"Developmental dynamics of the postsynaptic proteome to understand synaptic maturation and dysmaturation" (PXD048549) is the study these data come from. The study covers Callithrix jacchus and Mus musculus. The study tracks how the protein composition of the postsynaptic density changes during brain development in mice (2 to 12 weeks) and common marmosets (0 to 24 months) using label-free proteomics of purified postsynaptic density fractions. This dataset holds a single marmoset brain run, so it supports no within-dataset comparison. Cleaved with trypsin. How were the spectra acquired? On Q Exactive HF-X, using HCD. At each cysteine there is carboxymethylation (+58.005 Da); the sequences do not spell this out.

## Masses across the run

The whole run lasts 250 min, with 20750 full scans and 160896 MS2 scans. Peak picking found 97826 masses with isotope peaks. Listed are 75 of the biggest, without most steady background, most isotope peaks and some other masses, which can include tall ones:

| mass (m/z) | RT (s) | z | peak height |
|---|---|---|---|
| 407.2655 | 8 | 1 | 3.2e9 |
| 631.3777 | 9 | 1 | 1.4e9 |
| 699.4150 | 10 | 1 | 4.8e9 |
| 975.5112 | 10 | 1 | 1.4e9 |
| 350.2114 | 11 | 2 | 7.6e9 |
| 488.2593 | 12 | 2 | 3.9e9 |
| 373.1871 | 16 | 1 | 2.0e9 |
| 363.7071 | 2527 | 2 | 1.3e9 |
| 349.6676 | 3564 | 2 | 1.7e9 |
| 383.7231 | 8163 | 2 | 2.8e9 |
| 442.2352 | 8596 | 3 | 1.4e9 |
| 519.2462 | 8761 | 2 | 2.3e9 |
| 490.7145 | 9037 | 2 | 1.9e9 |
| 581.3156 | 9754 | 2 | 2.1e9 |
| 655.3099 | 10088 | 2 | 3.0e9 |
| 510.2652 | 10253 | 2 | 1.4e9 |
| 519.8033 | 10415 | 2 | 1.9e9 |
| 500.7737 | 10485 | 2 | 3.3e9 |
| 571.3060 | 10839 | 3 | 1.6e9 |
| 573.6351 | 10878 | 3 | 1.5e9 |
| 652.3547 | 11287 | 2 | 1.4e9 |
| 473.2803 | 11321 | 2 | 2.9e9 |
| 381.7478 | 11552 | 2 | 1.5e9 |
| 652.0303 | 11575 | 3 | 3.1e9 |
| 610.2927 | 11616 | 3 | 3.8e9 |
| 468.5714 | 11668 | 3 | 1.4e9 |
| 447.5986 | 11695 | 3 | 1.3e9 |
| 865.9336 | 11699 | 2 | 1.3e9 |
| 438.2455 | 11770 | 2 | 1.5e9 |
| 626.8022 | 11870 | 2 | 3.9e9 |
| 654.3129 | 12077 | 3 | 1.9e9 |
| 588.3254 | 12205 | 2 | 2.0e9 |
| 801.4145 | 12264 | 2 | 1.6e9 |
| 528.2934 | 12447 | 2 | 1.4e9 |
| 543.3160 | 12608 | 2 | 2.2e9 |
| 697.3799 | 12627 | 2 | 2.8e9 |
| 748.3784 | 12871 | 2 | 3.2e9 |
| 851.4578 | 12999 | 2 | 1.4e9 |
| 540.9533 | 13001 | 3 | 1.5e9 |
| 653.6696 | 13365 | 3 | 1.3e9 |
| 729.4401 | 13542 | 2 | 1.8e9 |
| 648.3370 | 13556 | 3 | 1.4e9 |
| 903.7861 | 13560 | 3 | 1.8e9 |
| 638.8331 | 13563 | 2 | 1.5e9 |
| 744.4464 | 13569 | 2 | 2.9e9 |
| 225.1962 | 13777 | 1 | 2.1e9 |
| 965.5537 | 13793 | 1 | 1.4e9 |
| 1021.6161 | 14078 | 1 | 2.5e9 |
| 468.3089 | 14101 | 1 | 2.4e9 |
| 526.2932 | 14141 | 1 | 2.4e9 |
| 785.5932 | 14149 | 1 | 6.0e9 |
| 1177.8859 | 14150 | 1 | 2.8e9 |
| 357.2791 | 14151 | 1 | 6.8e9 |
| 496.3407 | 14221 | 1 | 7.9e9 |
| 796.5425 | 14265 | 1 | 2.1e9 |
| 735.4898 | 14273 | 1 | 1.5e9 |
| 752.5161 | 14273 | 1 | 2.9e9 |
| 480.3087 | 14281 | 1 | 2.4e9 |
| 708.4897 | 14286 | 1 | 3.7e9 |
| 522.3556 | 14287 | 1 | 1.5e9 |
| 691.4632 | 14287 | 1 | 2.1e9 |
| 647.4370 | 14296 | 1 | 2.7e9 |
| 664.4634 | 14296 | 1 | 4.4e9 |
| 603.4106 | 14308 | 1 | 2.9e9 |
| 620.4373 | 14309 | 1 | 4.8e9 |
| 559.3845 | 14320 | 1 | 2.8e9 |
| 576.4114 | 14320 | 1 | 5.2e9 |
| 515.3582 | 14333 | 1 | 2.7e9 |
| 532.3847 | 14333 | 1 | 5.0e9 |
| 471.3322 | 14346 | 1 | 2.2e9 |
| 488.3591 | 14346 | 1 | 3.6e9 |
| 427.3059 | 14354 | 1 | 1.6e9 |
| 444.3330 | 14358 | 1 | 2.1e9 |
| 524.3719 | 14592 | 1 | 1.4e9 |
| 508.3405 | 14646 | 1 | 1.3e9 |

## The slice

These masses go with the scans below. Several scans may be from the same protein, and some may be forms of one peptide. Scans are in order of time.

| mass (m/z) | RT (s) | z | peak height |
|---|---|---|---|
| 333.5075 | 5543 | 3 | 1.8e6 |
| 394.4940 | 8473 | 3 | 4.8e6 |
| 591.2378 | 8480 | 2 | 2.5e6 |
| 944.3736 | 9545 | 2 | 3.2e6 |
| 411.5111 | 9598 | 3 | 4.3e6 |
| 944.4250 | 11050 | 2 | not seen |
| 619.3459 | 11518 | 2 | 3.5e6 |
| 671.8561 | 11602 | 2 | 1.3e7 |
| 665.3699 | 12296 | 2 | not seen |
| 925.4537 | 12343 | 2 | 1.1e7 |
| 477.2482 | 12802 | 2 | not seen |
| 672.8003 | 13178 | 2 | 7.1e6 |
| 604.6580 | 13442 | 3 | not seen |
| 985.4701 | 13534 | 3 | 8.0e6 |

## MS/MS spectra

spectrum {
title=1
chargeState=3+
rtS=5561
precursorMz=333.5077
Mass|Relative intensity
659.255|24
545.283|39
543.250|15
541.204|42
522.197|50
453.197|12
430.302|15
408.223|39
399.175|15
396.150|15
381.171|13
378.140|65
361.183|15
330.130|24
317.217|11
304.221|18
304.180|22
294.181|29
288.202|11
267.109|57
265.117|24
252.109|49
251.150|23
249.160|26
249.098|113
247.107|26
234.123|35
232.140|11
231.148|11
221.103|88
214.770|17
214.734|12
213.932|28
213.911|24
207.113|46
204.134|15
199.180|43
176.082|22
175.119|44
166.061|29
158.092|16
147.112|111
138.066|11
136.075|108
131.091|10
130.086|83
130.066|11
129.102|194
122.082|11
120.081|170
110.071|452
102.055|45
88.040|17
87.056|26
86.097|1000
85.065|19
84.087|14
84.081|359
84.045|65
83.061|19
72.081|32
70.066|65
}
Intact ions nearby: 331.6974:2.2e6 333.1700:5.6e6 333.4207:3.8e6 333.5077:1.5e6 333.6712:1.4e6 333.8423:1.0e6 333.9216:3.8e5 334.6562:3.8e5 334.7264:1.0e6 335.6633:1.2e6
Peptide matches:
- LLLHCEGR 0.98
Protein: Cell adhesion molecule 3 (CADM3, F7D5N0)
Assignments: 175.119 (y1), 232.140 (y2), 361.183 (y3), 522.197 (y4), 659.255 (y5), 330.130 (y5^2+), 158.092 (y1-NH3), 199.180 (a2), 251.150 (LH internal), 541.204 (LHCE internal), 84.045 (Imm-E-H2O), 86.097 (Imm-L/I), 102.055 (Imm-E), 110.071 (Imm-H)

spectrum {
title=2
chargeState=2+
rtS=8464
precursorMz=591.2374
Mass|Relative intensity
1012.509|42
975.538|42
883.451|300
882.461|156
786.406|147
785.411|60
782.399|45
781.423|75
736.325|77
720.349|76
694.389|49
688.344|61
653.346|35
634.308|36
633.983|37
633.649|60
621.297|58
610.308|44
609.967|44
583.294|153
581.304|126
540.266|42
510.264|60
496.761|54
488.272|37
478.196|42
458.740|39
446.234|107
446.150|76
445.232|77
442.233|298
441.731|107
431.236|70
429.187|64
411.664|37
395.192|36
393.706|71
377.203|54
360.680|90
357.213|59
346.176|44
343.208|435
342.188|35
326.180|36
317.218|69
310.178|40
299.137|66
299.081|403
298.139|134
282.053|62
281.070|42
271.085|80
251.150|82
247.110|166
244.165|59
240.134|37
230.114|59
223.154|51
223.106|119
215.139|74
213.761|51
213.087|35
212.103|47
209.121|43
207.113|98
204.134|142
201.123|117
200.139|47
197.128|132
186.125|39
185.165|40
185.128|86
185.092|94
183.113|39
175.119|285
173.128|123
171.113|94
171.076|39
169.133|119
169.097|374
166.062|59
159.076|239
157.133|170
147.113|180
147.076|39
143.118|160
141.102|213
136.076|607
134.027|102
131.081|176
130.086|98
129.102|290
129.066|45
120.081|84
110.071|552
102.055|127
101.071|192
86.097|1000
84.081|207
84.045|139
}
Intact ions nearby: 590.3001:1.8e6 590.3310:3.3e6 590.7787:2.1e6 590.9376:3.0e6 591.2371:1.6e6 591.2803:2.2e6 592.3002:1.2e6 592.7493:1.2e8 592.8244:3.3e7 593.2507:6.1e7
Peptide matches:
- CHFDYDPAR 0.98
Protein: MAGUK p55 scaffold protein 2 (MPP2, A0A5F4WME0)
Assignments: 175.119 (y1), 343.208 (y3), 621.297 (y5), 736.325 (y6), 299.081 (b2), 446.150 (b3), 326.180 (y3-NH3), 281.070 (b2-H2O), 134.027 (a1), 271.085 (a2), 110.071 (Imm-H), 120.081 (Imm-F), 136.076 (Imm-Y)

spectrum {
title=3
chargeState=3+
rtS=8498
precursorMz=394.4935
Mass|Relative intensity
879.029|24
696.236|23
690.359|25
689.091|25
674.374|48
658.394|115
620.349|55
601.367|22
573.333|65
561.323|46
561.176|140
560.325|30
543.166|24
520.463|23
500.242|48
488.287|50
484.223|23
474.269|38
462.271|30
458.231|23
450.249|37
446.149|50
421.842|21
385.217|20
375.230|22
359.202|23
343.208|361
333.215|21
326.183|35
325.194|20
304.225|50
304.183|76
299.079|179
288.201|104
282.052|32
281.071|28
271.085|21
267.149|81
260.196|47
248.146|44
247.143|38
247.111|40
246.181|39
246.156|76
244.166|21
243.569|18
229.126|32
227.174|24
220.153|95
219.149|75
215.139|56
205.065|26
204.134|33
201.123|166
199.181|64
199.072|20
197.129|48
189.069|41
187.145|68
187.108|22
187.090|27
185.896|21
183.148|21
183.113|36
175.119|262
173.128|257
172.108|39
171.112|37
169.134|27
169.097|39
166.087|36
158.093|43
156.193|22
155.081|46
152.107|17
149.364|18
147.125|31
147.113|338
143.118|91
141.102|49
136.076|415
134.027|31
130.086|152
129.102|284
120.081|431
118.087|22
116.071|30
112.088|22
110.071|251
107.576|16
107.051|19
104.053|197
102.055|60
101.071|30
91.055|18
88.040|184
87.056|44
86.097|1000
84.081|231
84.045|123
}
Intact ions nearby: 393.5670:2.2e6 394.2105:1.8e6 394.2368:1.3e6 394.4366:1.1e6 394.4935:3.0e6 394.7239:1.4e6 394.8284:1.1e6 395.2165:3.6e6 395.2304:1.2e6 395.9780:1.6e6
The same neutral mass as scan 2, in a different charge state. The peaks in common include that scan's b2, b3, y1 and y3.
Peptide matches:
- CHFDYDPAR 0.99
Protein: MAGUK p55 scaffold protein 2 (MPP2, A0A5F4WME0)
Assignments: 175.119 (y1), 246.156 (y2), 343.208 (y3), 172.108 (y3^2+), 458.231 (y4), 299.079 (b2), 446.149 (b3), 561.176 (b4), 158.093 (y1-NH3), 229.126 (y2-NH3), 326.183 (y3-NH3), 281.071 (b2-H2O), 543.166 (b4-H2O), 134.027 (a1), 271.085 (a2), 88.040 (Imm-D), 110.071 (Imm-H), 112.088 (Imm-R-NH3), 120.081 (Imm-F), 136.076 (Imm-Y)

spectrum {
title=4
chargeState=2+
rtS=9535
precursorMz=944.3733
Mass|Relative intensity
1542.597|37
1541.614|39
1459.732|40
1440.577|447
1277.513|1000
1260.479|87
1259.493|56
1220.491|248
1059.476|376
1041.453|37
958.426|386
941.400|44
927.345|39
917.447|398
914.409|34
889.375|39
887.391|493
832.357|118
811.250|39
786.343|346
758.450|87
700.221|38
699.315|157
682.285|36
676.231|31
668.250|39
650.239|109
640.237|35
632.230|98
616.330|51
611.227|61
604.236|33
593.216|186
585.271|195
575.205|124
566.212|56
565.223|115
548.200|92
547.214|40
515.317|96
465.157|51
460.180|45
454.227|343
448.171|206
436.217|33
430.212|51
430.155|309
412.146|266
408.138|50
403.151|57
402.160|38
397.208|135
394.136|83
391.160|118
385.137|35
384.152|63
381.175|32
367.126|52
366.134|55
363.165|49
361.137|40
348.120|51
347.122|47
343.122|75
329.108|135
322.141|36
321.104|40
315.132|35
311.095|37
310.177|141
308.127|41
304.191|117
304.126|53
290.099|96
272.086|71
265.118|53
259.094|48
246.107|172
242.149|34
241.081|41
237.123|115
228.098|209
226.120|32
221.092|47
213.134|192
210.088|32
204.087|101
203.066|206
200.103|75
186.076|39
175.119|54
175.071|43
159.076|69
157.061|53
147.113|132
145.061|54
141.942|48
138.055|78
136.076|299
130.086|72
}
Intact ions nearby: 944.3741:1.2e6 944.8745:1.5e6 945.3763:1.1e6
Peptide matches:
- SDSGTYGCTATSNMGSYK 0.99
Protein: Cell adhesion molecule 3 (CADM3, F7D5N0)
Assignments: 147.113 (y1), 310.177 (y2), 397.208 (y3), 454.227 (y4), 585.271 (y5), 699.315 (y6), 786.343 (y7), 887.391 (y8), 958.426 (y9), 1059.476 (y10), 1220.491 (y11), 1277.513 (y12), 1440.577 (y13), 1541.614 (y14), 203.066 (b2), 290.099 (b3), 347.122 (b4), 448.171 (b5), 611.227 (b6), 668.250 (b7), 130.086 (y1-NH3), 436.217 (y4-H2O), 682.285 (y6-NH3), 941.400 (y9-NH3), 1041.453 (y10-H2O), 1259.493 (y12-H2O), 1260.479 (y12-NH3), 272.086 (b3-H2O), 329.108 (b4-H2O), 430.155 (b5-H2O), 593.216 (b6-H2O), 650.239 (b7-H2O), 811.250 (b8-H2O), 175.071 (a2), 145.061 (SG internal), 159.076 (GT internal), 221.092 (YG internal), 228.098 (SGT-H2O internal), 237.123 (TY-CO internal), 246.107 (SGT internal), 265.118 (TY internal), 304.126 (GTY-H2O internal), 322.141 (GTY internal), 361.137 (DSGT internal), 136.076 (Imm-Y)

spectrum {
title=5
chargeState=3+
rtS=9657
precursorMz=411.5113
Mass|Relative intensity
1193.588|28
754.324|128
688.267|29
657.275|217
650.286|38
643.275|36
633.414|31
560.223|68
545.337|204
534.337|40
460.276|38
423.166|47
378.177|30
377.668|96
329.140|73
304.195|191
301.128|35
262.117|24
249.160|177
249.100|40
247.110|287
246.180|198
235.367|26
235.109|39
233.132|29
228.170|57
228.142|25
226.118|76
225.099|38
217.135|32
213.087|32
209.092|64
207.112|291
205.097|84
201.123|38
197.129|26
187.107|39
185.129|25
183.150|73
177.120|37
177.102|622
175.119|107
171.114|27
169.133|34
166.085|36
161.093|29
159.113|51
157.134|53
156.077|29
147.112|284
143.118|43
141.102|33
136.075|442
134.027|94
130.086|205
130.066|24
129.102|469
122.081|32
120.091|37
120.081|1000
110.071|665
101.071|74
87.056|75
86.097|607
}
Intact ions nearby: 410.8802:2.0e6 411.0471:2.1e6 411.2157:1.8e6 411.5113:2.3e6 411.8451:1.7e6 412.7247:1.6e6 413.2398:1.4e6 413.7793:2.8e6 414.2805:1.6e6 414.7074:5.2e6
Peptide matches:
- GFCLPPHCSR 0.99
Protein: Creatine kinase B-type (CKB, F7IQ67)
Assignments: 175.119 (y1), 423.166 (y3), 560.223 (y4), 657.275 (y5), 329.140 (y5^2+), 754.324 (y6), 377.668 (y6^2+), 205.097 (b2), 177.102 (a2), 86.097 (Imm-L/I), 110.071 (Imm-H), 120.081 (Imm-F)

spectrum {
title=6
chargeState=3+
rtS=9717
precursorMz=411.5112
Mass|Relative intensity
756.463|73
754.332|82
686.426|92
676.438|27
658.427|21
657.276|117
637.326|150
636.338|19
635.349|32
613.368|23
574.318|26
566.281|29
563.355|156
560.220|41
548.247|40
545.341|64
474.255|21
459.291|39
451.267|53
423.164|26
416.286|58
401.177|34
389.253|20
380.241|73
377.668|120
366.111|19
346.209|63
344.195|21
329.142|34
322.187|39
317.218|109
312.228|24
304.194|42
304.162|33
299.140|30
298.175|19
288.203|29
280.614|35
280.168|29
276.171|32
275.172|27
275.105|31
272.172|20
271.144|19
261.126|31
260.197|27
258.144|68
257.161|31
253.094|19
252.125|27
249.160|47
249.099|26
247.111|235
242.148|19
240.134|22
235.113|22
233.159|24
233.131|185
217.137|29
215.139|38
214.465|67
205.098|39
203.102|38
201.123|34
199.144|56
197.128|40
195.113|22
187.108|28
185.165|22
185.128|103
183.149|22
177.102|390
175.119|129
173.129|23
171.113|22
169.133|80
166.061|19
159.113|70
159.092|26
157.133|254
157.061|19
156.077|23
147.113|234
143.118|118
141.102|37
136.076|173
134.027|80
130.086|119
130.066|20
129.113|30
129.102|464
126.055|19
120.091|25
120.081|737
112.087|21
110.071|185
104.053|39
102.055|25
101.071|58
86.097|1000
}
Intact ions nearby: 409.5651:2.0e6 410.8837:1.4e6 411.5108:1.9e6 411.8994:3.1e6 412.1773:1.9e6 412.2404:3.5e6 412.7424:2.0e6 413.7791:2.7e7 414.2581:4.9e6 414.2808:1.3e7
Same precursor as scan 5. Shared peaks include that scan's b2, y1, y3, y4, y5, y5^2+, y6 and y6^2+.
Peptide matches:
- GFCLPPHCSR 0.99
Protein: Creatine kinase B-type (CKB, F7IQ67)
Assignments: 175.119 (y1), 423.164 (y3), 560.220 (y4), 280.614 (y4^2+), 657.276 (y5), 329.142 (y5^2+), 754.332 (y6), 377.668 (y6^2+), 205.098 (b2), 366.111 (b3), 177.102 (a2), 86.097 (Imm-L/I), 110.071 (Imm-H), 112.087 (Imm-R-NH3), 120.081 (Imm-F), 129.113 (Imm-R)
Likely co-fragmented peptide: M[+15.9949]IFVGIK (2+, m/z 412.24): 147.113 (y1), 260.197 (y2), 261.126 (b2), 317.218 (y3), 416.286 (y4), 563.355 (y5), 676.438 (y6)

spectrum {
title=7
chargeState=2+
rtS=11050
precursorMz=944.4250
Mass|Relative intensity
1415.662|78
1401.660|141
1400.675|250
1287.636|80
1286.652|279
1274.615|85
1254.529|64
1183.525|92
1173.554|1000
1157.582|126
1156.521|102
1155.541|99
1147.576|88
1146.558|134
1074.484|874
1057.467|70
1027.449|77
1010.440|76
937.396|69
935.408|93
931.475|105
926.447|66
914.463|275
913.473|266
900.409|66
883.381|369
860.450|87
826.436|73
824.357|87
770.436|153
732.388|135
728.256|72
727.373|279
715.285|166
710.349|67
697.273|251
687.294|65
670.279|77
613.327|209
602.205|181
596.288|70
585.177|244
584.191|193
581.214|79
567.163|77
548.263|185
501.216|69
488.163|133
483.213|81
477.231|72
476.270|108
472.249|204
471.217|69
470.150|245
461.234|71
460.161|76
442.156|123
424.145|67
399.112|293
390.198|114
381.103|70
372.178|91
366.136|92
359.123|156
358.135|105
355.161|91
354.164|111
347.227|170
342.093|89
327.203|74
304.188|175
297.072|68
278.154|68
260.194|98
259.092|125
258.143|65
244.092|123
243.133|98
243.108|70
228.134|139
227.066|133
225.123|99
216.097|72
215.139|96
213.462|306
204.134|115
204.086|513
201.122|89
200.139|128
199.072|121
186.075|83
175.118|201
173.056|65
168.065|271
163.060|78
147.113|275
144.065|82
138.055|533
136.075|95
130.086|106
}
Peptide matches:
- EDDGANIVCSVNHESLK 0.99
Protein: Cell adhesion molecule 3 (CADM3, F7D5N0)
Assignments: 147.113 (y1), 260.194 (y2), 347.227 (y3), 476.270 (y4), 613.327 (y5), 727.373 (y6), 826.436 (y7), 913.473 (y8), 1074.484 (y9), 1173.554 (y10), 1286.652 (y11), 1400.675 (y12), 488.163 (b5), 602.205 (b6), 715.285 (b7), 130.086 (y1-NH3), 710.349 (y6-NH3), 1057.467 (y9-NH3), 1155.541 (y10-H2O), 1156.521 (y10-NH3), 227.066 (b2-H2O), 342.093 (b3-H2O), 399.112 (b4-H2O), 470.150 (b5-H2O), 584.191 (b6-H2O), 585.177 (b6-NH3), 697.273 (b7-H2O), 687.294 (a7), 935.408 (precursor-H2O^2+), 173.056 (DG internal), 200.139 (NI-CO internal), 201.122 (SL internal), 228.134 (NI internal), 243.108 (GAN internal), 244.092 (DGA internal), 327.203 (NIV internal), 358.135 (DGAN internal)

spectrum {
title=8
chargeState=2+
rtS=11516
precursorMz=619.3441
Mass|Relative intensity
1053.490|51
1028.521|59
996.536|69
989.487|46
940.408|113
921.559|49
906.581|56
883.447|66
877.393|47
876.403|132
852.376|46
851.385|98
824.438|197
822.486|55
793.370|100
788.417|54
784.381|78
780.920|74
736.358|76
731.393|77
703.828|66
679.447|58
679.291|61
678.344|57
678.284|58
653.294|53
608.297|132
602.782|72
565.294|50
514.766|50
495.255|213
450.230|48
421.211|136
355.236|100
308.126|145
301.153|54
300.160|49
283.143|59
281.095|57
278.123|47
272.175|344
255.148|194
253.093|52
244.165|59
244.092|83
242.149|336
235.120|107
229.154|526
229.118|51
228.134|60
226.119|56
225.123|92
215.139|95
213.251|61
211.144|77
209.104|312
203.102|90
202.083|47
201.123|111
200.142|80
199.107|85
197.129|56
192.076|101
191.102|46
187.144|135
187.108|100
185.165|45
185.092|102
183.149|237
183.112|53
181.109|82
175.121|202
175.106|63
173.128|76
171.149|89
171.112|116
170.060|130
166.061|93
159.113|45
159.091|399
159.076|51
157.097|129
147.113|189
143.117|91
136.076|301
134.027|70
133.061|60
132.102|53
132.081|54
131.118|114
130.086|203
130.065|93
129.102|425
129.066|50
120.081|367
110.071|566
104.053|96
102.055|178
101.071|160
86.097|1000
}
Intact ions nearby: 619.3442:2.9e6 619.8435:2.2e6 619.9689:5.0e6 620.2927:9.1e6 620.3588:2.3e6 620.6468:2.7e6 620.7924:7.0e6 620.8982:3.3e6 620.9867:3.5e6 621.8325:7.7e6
Peptide matches:
- IQLVTSTPHEL 0.60
- something unlisted 0.40
Protein: Cell adhesion molecule 3 (CADM3, F7D5N0), if the peptide is right
Assignments: 132.102 (y1), 495.255 (y4), 784.381 (y7), 883.447 (y8), 996.536 (y9), 242.149 (b2), 355.236 (b3), 225.123 (b2-NH3), 86.097 (Imm-L/I), 101.071 (Imm-Q), 102.055 (Imm-E), 110.071 (Imm-H)

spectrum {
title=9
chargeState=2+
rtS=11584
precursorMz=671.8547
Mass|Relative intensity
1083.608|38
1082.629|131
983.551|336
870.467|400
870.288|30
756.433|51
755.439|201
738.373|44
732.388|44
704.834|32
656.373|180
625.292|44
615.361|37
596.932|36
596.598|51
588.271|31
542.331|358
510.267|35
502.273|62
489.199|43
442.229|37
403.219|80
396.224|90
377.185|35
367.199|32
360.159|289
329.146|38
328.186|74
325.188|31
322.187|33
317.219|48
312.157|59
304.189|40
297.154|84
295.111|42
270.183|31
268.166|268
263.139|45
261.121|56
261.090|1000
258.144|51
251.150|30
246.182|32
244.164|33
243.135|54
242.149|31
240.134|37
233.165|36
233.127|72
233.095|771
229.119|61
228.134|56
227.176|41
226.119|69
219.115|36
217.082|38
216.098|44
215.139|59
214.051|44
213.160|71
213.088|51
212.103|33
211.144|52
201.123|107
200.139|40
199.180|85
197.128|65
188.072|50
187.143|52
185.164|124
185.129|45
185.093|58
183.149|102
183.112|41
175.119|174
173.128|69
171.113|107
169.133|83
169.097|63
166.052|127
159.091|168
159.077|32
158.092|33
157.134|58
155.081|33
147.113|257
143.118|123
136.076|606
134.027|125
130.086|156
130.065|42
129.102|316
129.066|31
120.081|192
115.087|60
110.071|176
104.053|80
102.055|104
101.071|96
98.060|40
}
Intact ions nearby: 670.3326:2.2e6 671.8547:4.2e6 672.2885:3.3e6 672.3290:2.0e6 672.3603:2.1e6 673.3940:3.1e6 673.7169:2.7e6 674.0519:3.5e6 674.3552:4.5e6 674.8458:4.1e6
Peptide matches:
- VCVLDVNPQAVK 0.99
Protein: MAGUK p55 scaffold protein 2 (MPP2, A0A5F4WME0)
Assignments: 147.113 (y1), 246.182 (y2), 317.219 (y3), 542.331 (y5), 656.373 (y6), 755.439 (y7), 870.467 (y8), 983.551 (y9), 1082.629 (y10), 261.090 (b2), 360.159 (b3), 588.271 (b5), 129.102 (y1-H2O), 130.086 (y1-NH3), 233.095 (a2), 297.154 (PQA internal), 328.186 (VLD internal), 329.146 (DVN internal), 396.224 (PQAV internal), 442.229 (LDVN internal), 489.199 (CVLD internal), 101.071 (Imm-Q)

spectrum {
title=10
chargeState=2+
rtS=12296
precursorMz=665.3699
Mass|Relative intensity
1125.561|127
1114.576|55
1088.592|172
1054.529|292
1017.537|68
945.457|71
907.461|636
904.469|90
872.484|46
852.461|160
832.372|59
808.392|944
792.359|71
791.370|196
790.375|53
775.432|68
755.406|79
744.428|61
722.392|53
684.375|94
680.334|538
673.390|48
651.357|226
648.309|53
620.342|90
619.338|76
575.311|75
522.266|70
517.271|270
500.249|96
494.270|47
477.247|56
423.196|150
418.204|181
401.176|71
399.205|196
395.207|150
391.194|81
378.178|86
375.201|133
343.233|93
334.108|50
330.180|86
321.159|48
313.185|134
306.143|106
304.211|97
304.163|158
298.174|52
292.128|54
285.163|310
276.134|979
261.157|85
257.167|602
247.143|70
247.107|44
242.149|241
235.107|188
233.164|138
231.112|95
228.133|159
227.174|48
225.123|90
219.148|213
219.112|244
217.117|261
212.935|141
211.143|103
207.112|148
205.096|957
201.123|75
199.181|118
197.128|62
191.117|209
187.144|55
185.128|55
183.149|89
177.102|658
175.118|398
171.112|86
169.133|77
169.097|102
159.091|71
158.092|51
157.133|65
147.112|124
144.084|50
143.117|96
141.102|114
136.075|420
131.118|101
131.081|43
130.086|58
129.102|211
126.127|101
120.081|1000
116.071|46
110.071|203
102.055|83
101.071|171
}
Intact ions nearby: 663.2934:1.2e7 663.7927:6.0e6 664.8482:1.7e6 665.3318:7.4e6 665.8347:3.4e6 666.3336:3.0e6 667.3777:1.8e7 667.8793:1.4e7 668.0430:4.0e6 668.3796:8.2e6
Peptide matches:
- IQALESILASER 0.90
Protein: Rab3 GTPase-activating protein non-catalytic subunit (RAB3GAP2, U3CQI5)
Assignments: 175.118 (y1), 304.163 (y2), 391.194 (y3), 575.311 (y5), 775.432 (y7), 904.469 (y8), 1017.537 (y9), 1088.592 (y10), 242.149 (b2), 313.185 (b3), 158.092 (y1-NH3), 225.123 (b2-NH3), 101.071 (Imm-Q), 102.055 (Imm-E)
Likely co-fragmented peptide: GFAFVQYVNER (2+, m/z 665.33): 205.096 (b2), 276.134 (b3), 418.204 (y3), 517.271 (y4), 522.266 (b5), 680.334 (y5), 808.392 (y6), 907.461 (y7), 1054.529 (y8), 1125.561 (y9)

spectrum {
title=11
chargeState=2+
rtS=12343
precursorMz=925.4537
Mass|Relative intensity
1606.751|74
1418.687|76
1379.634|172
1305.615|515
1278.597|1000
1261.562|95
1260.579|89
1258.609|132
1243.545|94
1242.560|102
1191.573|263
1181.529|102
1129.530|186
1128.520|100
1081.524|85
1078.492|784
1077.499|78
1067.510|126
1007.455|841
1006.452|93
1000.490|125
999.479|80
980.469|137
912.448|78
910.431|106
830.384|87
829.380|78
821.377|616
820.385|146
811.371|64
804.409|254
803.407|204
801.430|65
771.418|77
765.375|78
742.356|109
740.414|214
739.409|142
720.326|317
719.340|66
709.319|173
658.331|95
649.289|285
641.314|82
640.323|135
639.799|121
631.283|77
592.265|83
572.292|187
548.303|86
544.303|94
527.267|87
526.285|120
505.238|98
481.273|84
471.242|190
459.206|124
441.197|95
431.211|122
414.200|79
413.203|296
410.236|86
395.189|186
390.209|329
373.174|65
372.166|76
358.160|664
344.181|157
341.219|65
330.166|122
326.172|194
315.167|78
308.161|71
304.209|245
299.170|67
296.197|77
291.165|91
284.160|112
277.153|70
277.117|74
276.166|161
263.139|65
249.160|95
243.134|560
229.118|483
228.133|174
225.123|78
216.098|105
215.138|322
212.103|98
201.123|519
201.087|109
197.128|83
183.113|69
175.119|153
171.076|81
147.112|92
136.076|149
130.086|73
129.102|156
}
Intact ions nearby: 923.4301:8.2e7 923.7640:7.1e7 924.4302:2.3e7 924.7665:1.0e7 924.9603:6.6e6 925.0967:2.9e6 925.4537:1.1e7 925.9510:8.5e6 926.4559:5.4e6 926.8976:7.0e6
Peptide matches:
- DLELTPNSGTLCGSLSGK 0.90
Protein: MAGUK p55 scaffold protein 2 (MPP2, A0A5F4WME0)
Assignments: 147.112 (y1), 291.165 (y3), 548.303 (y6), 709.319 (y7), 980.469 (y10), 1067.510 (y11), 1278.597 (y13), 639.799 (y13^2+), 1379.634 (y14), 229.118 (b2), 358.160 (b3), 471.242 (b4), 572.292 (b5), 129.102 (y1-H2O), 130.086 (y1-NH3), 1260.579 (y13-H2O), 1261.562 (y13-NH3), 631.283 (y13-NH3^2+), 765.375 (b7-H2O), 201.123 (a2), 330.166 (a3), 326.172 (ELT-H2O internal), 344.181 (ELT internal)

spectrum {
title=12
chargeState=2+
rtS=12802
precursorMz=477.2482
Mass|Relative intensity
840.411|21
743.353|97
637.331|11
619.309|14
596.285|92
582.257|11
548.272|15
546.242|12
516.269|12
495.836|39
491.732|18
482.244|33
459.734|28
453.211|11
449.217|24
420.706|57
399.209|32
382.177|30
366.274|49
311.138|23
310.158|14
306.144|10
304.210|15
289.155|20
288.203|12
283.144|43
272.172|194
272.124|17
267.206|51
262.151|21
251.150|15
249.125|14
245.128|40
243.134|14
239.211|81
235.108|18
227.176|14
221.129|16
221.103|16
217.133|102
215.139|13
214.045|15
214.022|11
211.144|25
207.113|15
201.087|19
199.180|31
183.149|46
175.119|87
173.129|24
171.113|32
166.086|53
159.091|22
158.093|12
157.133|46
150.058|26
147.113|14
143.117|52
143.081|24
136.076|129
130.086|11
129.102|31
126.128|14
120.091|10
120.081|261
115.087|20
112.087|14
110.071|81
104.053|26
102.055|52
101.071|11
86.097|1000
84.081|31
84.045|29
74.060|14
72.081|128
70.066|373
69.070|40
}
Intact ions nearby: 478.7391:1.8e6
Peptide matches:
- LPFFCLR 0.99
Protein: Rab3 GTPase-activating protein non-catalytic subunit (RAB3GAP2, U3CQI5)
Assignments: 175.119 (y1), 288.203 (y2), 449.217 (y3), 596.285 (y4), 743.353 (y5), 840.411 (y6), 420.706 (y6^2+), 211.144 (b2), 158.093 (y1-NH3), 183.149 (a2), 217.133 (PF-CO internal), 245.128 (PF internal), 70.066 (Imm-P), 86.097 (Imm-L/I), 112.087 (Imm-R-NH3), 120.081 (Imm-F)

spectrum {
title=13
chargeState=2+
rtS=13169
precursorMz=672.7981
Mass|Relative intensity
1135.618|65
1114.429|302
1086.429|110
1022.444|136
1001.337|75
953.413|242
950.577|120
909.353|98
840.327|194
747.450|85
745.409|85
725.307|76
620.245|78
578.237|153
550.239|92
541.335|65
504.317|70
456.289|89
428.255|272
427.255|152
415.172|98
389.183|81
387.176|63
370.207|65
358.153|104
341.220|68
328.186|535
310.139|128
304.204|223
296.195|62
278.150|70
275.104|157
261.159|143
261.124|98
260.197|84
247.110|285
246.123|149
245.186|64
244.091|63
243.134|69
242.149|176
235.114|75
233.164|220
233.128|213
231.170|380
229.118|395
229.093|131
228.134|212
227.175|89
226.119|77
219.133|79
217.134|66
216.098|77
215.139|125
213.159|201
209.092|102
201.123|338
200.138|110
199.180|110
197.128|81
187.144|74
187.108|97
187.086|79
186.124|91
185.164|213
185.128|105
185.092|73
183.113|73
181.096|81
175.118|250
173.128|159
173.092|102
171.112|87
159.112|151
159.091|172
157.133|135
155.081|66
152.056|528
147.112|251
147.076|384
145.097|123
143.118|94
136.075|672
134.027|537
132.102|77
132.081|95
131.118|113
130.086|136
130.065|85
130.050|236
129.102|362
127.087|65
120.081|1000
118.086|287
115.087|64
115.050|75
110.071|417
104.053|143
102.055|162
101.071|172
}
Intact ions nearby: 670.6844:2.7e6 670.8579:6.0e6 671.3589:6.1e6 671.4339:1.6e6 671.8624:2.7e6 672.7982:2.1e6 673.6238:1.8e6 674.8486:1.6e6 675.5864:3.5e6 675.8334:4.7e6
Peptide matches:
- GYGHYFDLCLV 0.90
Protein: MAGUK p55 scaffold protein 2 (MPP2, A0A5F4WME0)
Assignments: 118.086 (y1), 231.170 (y2), 415.172 (b4), 578.237 (b5), 725.307 (b6), 840.327 (b7), 953.413 (b8), 1114.429 (b9), 213.159 (y2-H2O), 387.176 (a4), 550.239 (a5), 1086.429 (a9), 358.153 (YGH internal), 110.071 (Imm-H), 120.081 (Imm-F), 136.075 (Imm-Y)

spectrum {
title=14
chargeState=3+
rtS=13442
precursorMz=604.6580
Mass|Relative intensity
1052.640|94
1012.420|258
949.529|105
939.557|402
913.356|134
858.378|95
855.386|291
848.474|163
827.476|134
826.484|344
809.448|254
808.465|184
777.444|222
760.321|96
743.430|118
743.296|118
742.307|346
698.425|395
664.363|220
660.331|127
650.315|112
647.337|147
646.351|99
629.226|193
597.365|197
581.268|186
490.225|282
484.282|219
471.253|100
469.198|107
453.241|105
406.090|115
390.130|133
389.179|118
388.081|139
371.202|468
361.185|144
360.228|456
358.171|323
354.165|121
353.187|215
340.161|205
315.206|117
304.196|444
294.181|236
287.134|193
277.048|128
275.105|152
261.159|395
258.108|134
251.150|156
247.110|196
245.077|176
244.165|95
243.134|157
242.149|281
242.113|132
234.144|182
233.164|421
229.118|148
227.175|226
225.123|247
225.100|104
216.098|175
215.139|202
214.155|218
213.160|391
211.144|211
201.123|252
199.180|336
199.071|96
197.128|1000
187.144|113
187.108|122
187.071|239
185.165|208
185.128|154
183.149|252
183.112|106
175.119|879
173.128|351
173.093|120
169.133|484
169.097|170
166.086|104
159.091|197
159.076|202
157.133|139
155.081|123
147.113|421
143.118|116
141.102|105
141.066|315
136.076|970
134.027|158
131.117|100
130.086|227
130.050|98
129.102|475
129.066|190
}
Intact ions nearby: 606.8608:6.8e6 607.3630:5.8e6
Peptide matches:
- QLEDCLLLQTLLHSK 0.85
- QLEDCLILQTLLHSK 0.15
I/L variants: identical fragment masses.
Protein: Rab3 GTPase-activating protein non-catalytic subunit (RAB3GAP2, U3CQI5)
Assignments for the first candidate: 147.113 (y1), 234.144 (y2), 371.202 (y3), 484.282 (y4), 597.365 (y5), 698.425 (y6), 826.484 (y7), 939.557 (y8), 1052.640 (y9), 242.149 (b2), 760.321 (b6), 129.102 (y1-H2O), 130.086 (y1-NH3), 808.465 (y7-H2O), 809.448 (y7-NH3), 225.123 (b2-NH3), 353.187 (b3-H2O), 354.165 (b3-NH3), 469.198 (b4-NH3), 629.226 (b5-H2O), 742.307 (b6-H2O), 743.296 (b6-NH3), 855.386 (b7-H2O), 214.155 (a2), 388.081 (EDC-H2O internal), 390.130 (DCL internal), 406.090 (EDC internal)

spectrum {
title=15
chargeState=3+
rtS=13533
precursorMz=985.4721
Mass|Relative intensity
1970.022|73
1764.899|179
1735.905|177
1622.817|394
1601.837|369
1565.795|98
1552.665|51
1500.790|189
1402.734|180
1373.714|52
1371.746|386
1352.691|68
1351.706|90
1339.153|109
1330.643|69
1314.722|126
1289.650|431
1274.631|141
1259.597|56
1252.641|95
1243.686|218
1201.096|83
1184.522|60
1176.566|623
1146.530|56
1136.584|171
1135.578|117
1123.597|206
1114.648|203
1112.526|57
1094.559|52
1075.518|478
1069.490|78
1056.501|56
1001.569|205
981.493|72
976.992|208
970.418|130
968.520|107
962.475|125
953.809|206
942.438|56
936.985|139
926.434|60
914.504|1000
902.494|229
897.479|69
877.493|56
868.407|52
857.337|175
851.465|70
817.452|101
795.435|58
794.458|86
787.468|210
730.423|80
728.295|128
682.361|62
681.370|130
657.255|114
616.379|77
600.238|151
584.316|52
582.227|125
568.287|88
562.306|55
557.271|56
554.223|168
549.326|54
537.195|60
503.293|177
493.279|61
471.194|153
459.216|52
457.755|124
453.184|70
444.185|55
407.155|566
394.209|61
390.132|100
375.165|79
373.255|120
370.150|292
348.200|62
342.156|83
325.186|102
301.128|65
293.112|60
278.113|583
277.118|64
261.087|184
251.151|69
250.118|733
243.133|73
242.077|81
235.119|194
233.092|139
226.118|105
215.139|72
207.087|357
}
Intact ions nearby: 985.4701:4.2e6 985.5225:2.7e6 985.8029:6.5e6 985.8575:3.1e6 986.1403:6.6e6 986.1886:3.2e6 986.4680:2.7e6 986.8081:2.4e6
Peptide matches:
- NYEFMWNPHLGYILTCPSNLGTGLR 0.99
Protein: Creatine kinase B-type (CKB, F7IQ67)
Assignments: 503.293 (y5), 616.379 (y6), 730.423 (y7), 817.452 (y8), 914.504 (y9), 457.755 (y9^2+), 1075.518 (y10), 1176.566 (y11), 1289.650 (y12), 1402.734 (y13), 1565.795 (y14), 1622.817 (y15), 1735.905 (y16), 936.985 (y17^2+), 1970.022 (y18), 1135.578 (y20^2+), 1201.096 (y21^2+), 1274.631 (y22^2+), 1339.153 (y23^2+), 278.113 (b2), 407.155 (b3), 554.223 (b4), 1552.665 (b12), 897.479 (y9-NH3), 976.992 (y18-NH3^2+), 1330.643 (y23-NH3^2+), 261.087 (b2-NH3), 390.132 (b3-NH3), 537.195 (b4-NH3), 250.118 (a2), 215.139 (LT internal), 235.119 (PH internal), 251.151 (HL internal), 277.118 (EF internal), 293.112 (YE internal), 301.128 (WN internal), 348.200 (PHL internal), 568.287 (PHLGY internal), 681.370 (PHLGYI internal)

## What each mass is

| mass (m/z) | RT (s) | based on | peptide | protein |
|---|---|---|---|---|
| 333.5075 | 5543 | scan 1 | LLLHCEGR | CADM3 |
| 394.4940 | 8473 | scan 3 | CHFDYDPAR | MPP2 |
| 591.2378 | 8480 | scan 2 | CHFDYDPAR | MPP2 |
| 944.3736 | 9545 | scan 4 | SDSGTYGCTATSNMGSYK | CADM3 |
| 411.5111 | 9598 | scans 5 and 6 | GFCLPPHCSR | CKB |
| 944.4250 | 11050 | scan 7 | EDDGANIVCSVNHESLK | CADM3 |
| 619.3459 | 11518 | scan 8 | IQLVTSTPHEL (uncertain) | CADM3, if the peptide is right |
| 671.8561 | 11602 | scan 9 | VCVLDVNPQAVK | MPP2 |
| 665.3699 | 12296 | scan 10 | IQALESILASER | RAB3GAP2 |
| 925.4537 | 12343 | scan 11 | DLELTPNSGTLCGSLSGK | MPP2 |
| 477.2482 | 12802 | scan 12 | LPFFCLR | RAB3GAP2 |
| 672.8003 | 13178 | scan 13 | GYGHYFDLCLV | MPP2 |
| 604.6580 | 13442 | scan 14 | QLEDCLLLQTLLHSK | RAB3GAP2 |
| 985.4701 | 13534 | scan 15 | NYEFMWNPHLGYILTCPSNLGTGLR | CKB |

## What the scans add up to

- Scans 1, 4 and 7: 3 peptides of Cell adhesion molecule 3 (CADM3, F7D5N0). These scans cover residues 431-447, 480-487 and 522-539 of its 628 residues. Scan 8 may belong here too.
- Scans 2, 3, 9, 11 and 13: 4 peptides of MAGUK p55 scaffold protein 2 (MPP2, A0A5F4WME0). These scans cover residues 275-283, 342-359, 486-497 and 554-564 of its 595 residues.
- Scans 5, 6 and 15: 2 peptides of Creatine kinase B-type (CKB, F7IQ67). These scans cover residues 139-148 and 268-292 of its 381 residues.
- Scans 10, 12 and 14: 3 peptides of Rab3 GTPase-activating protein non-catalytic subunit (RAB3GAP2, U3CQI5). These scans cover residues 592-610 and 892-906 of its 1392 residues.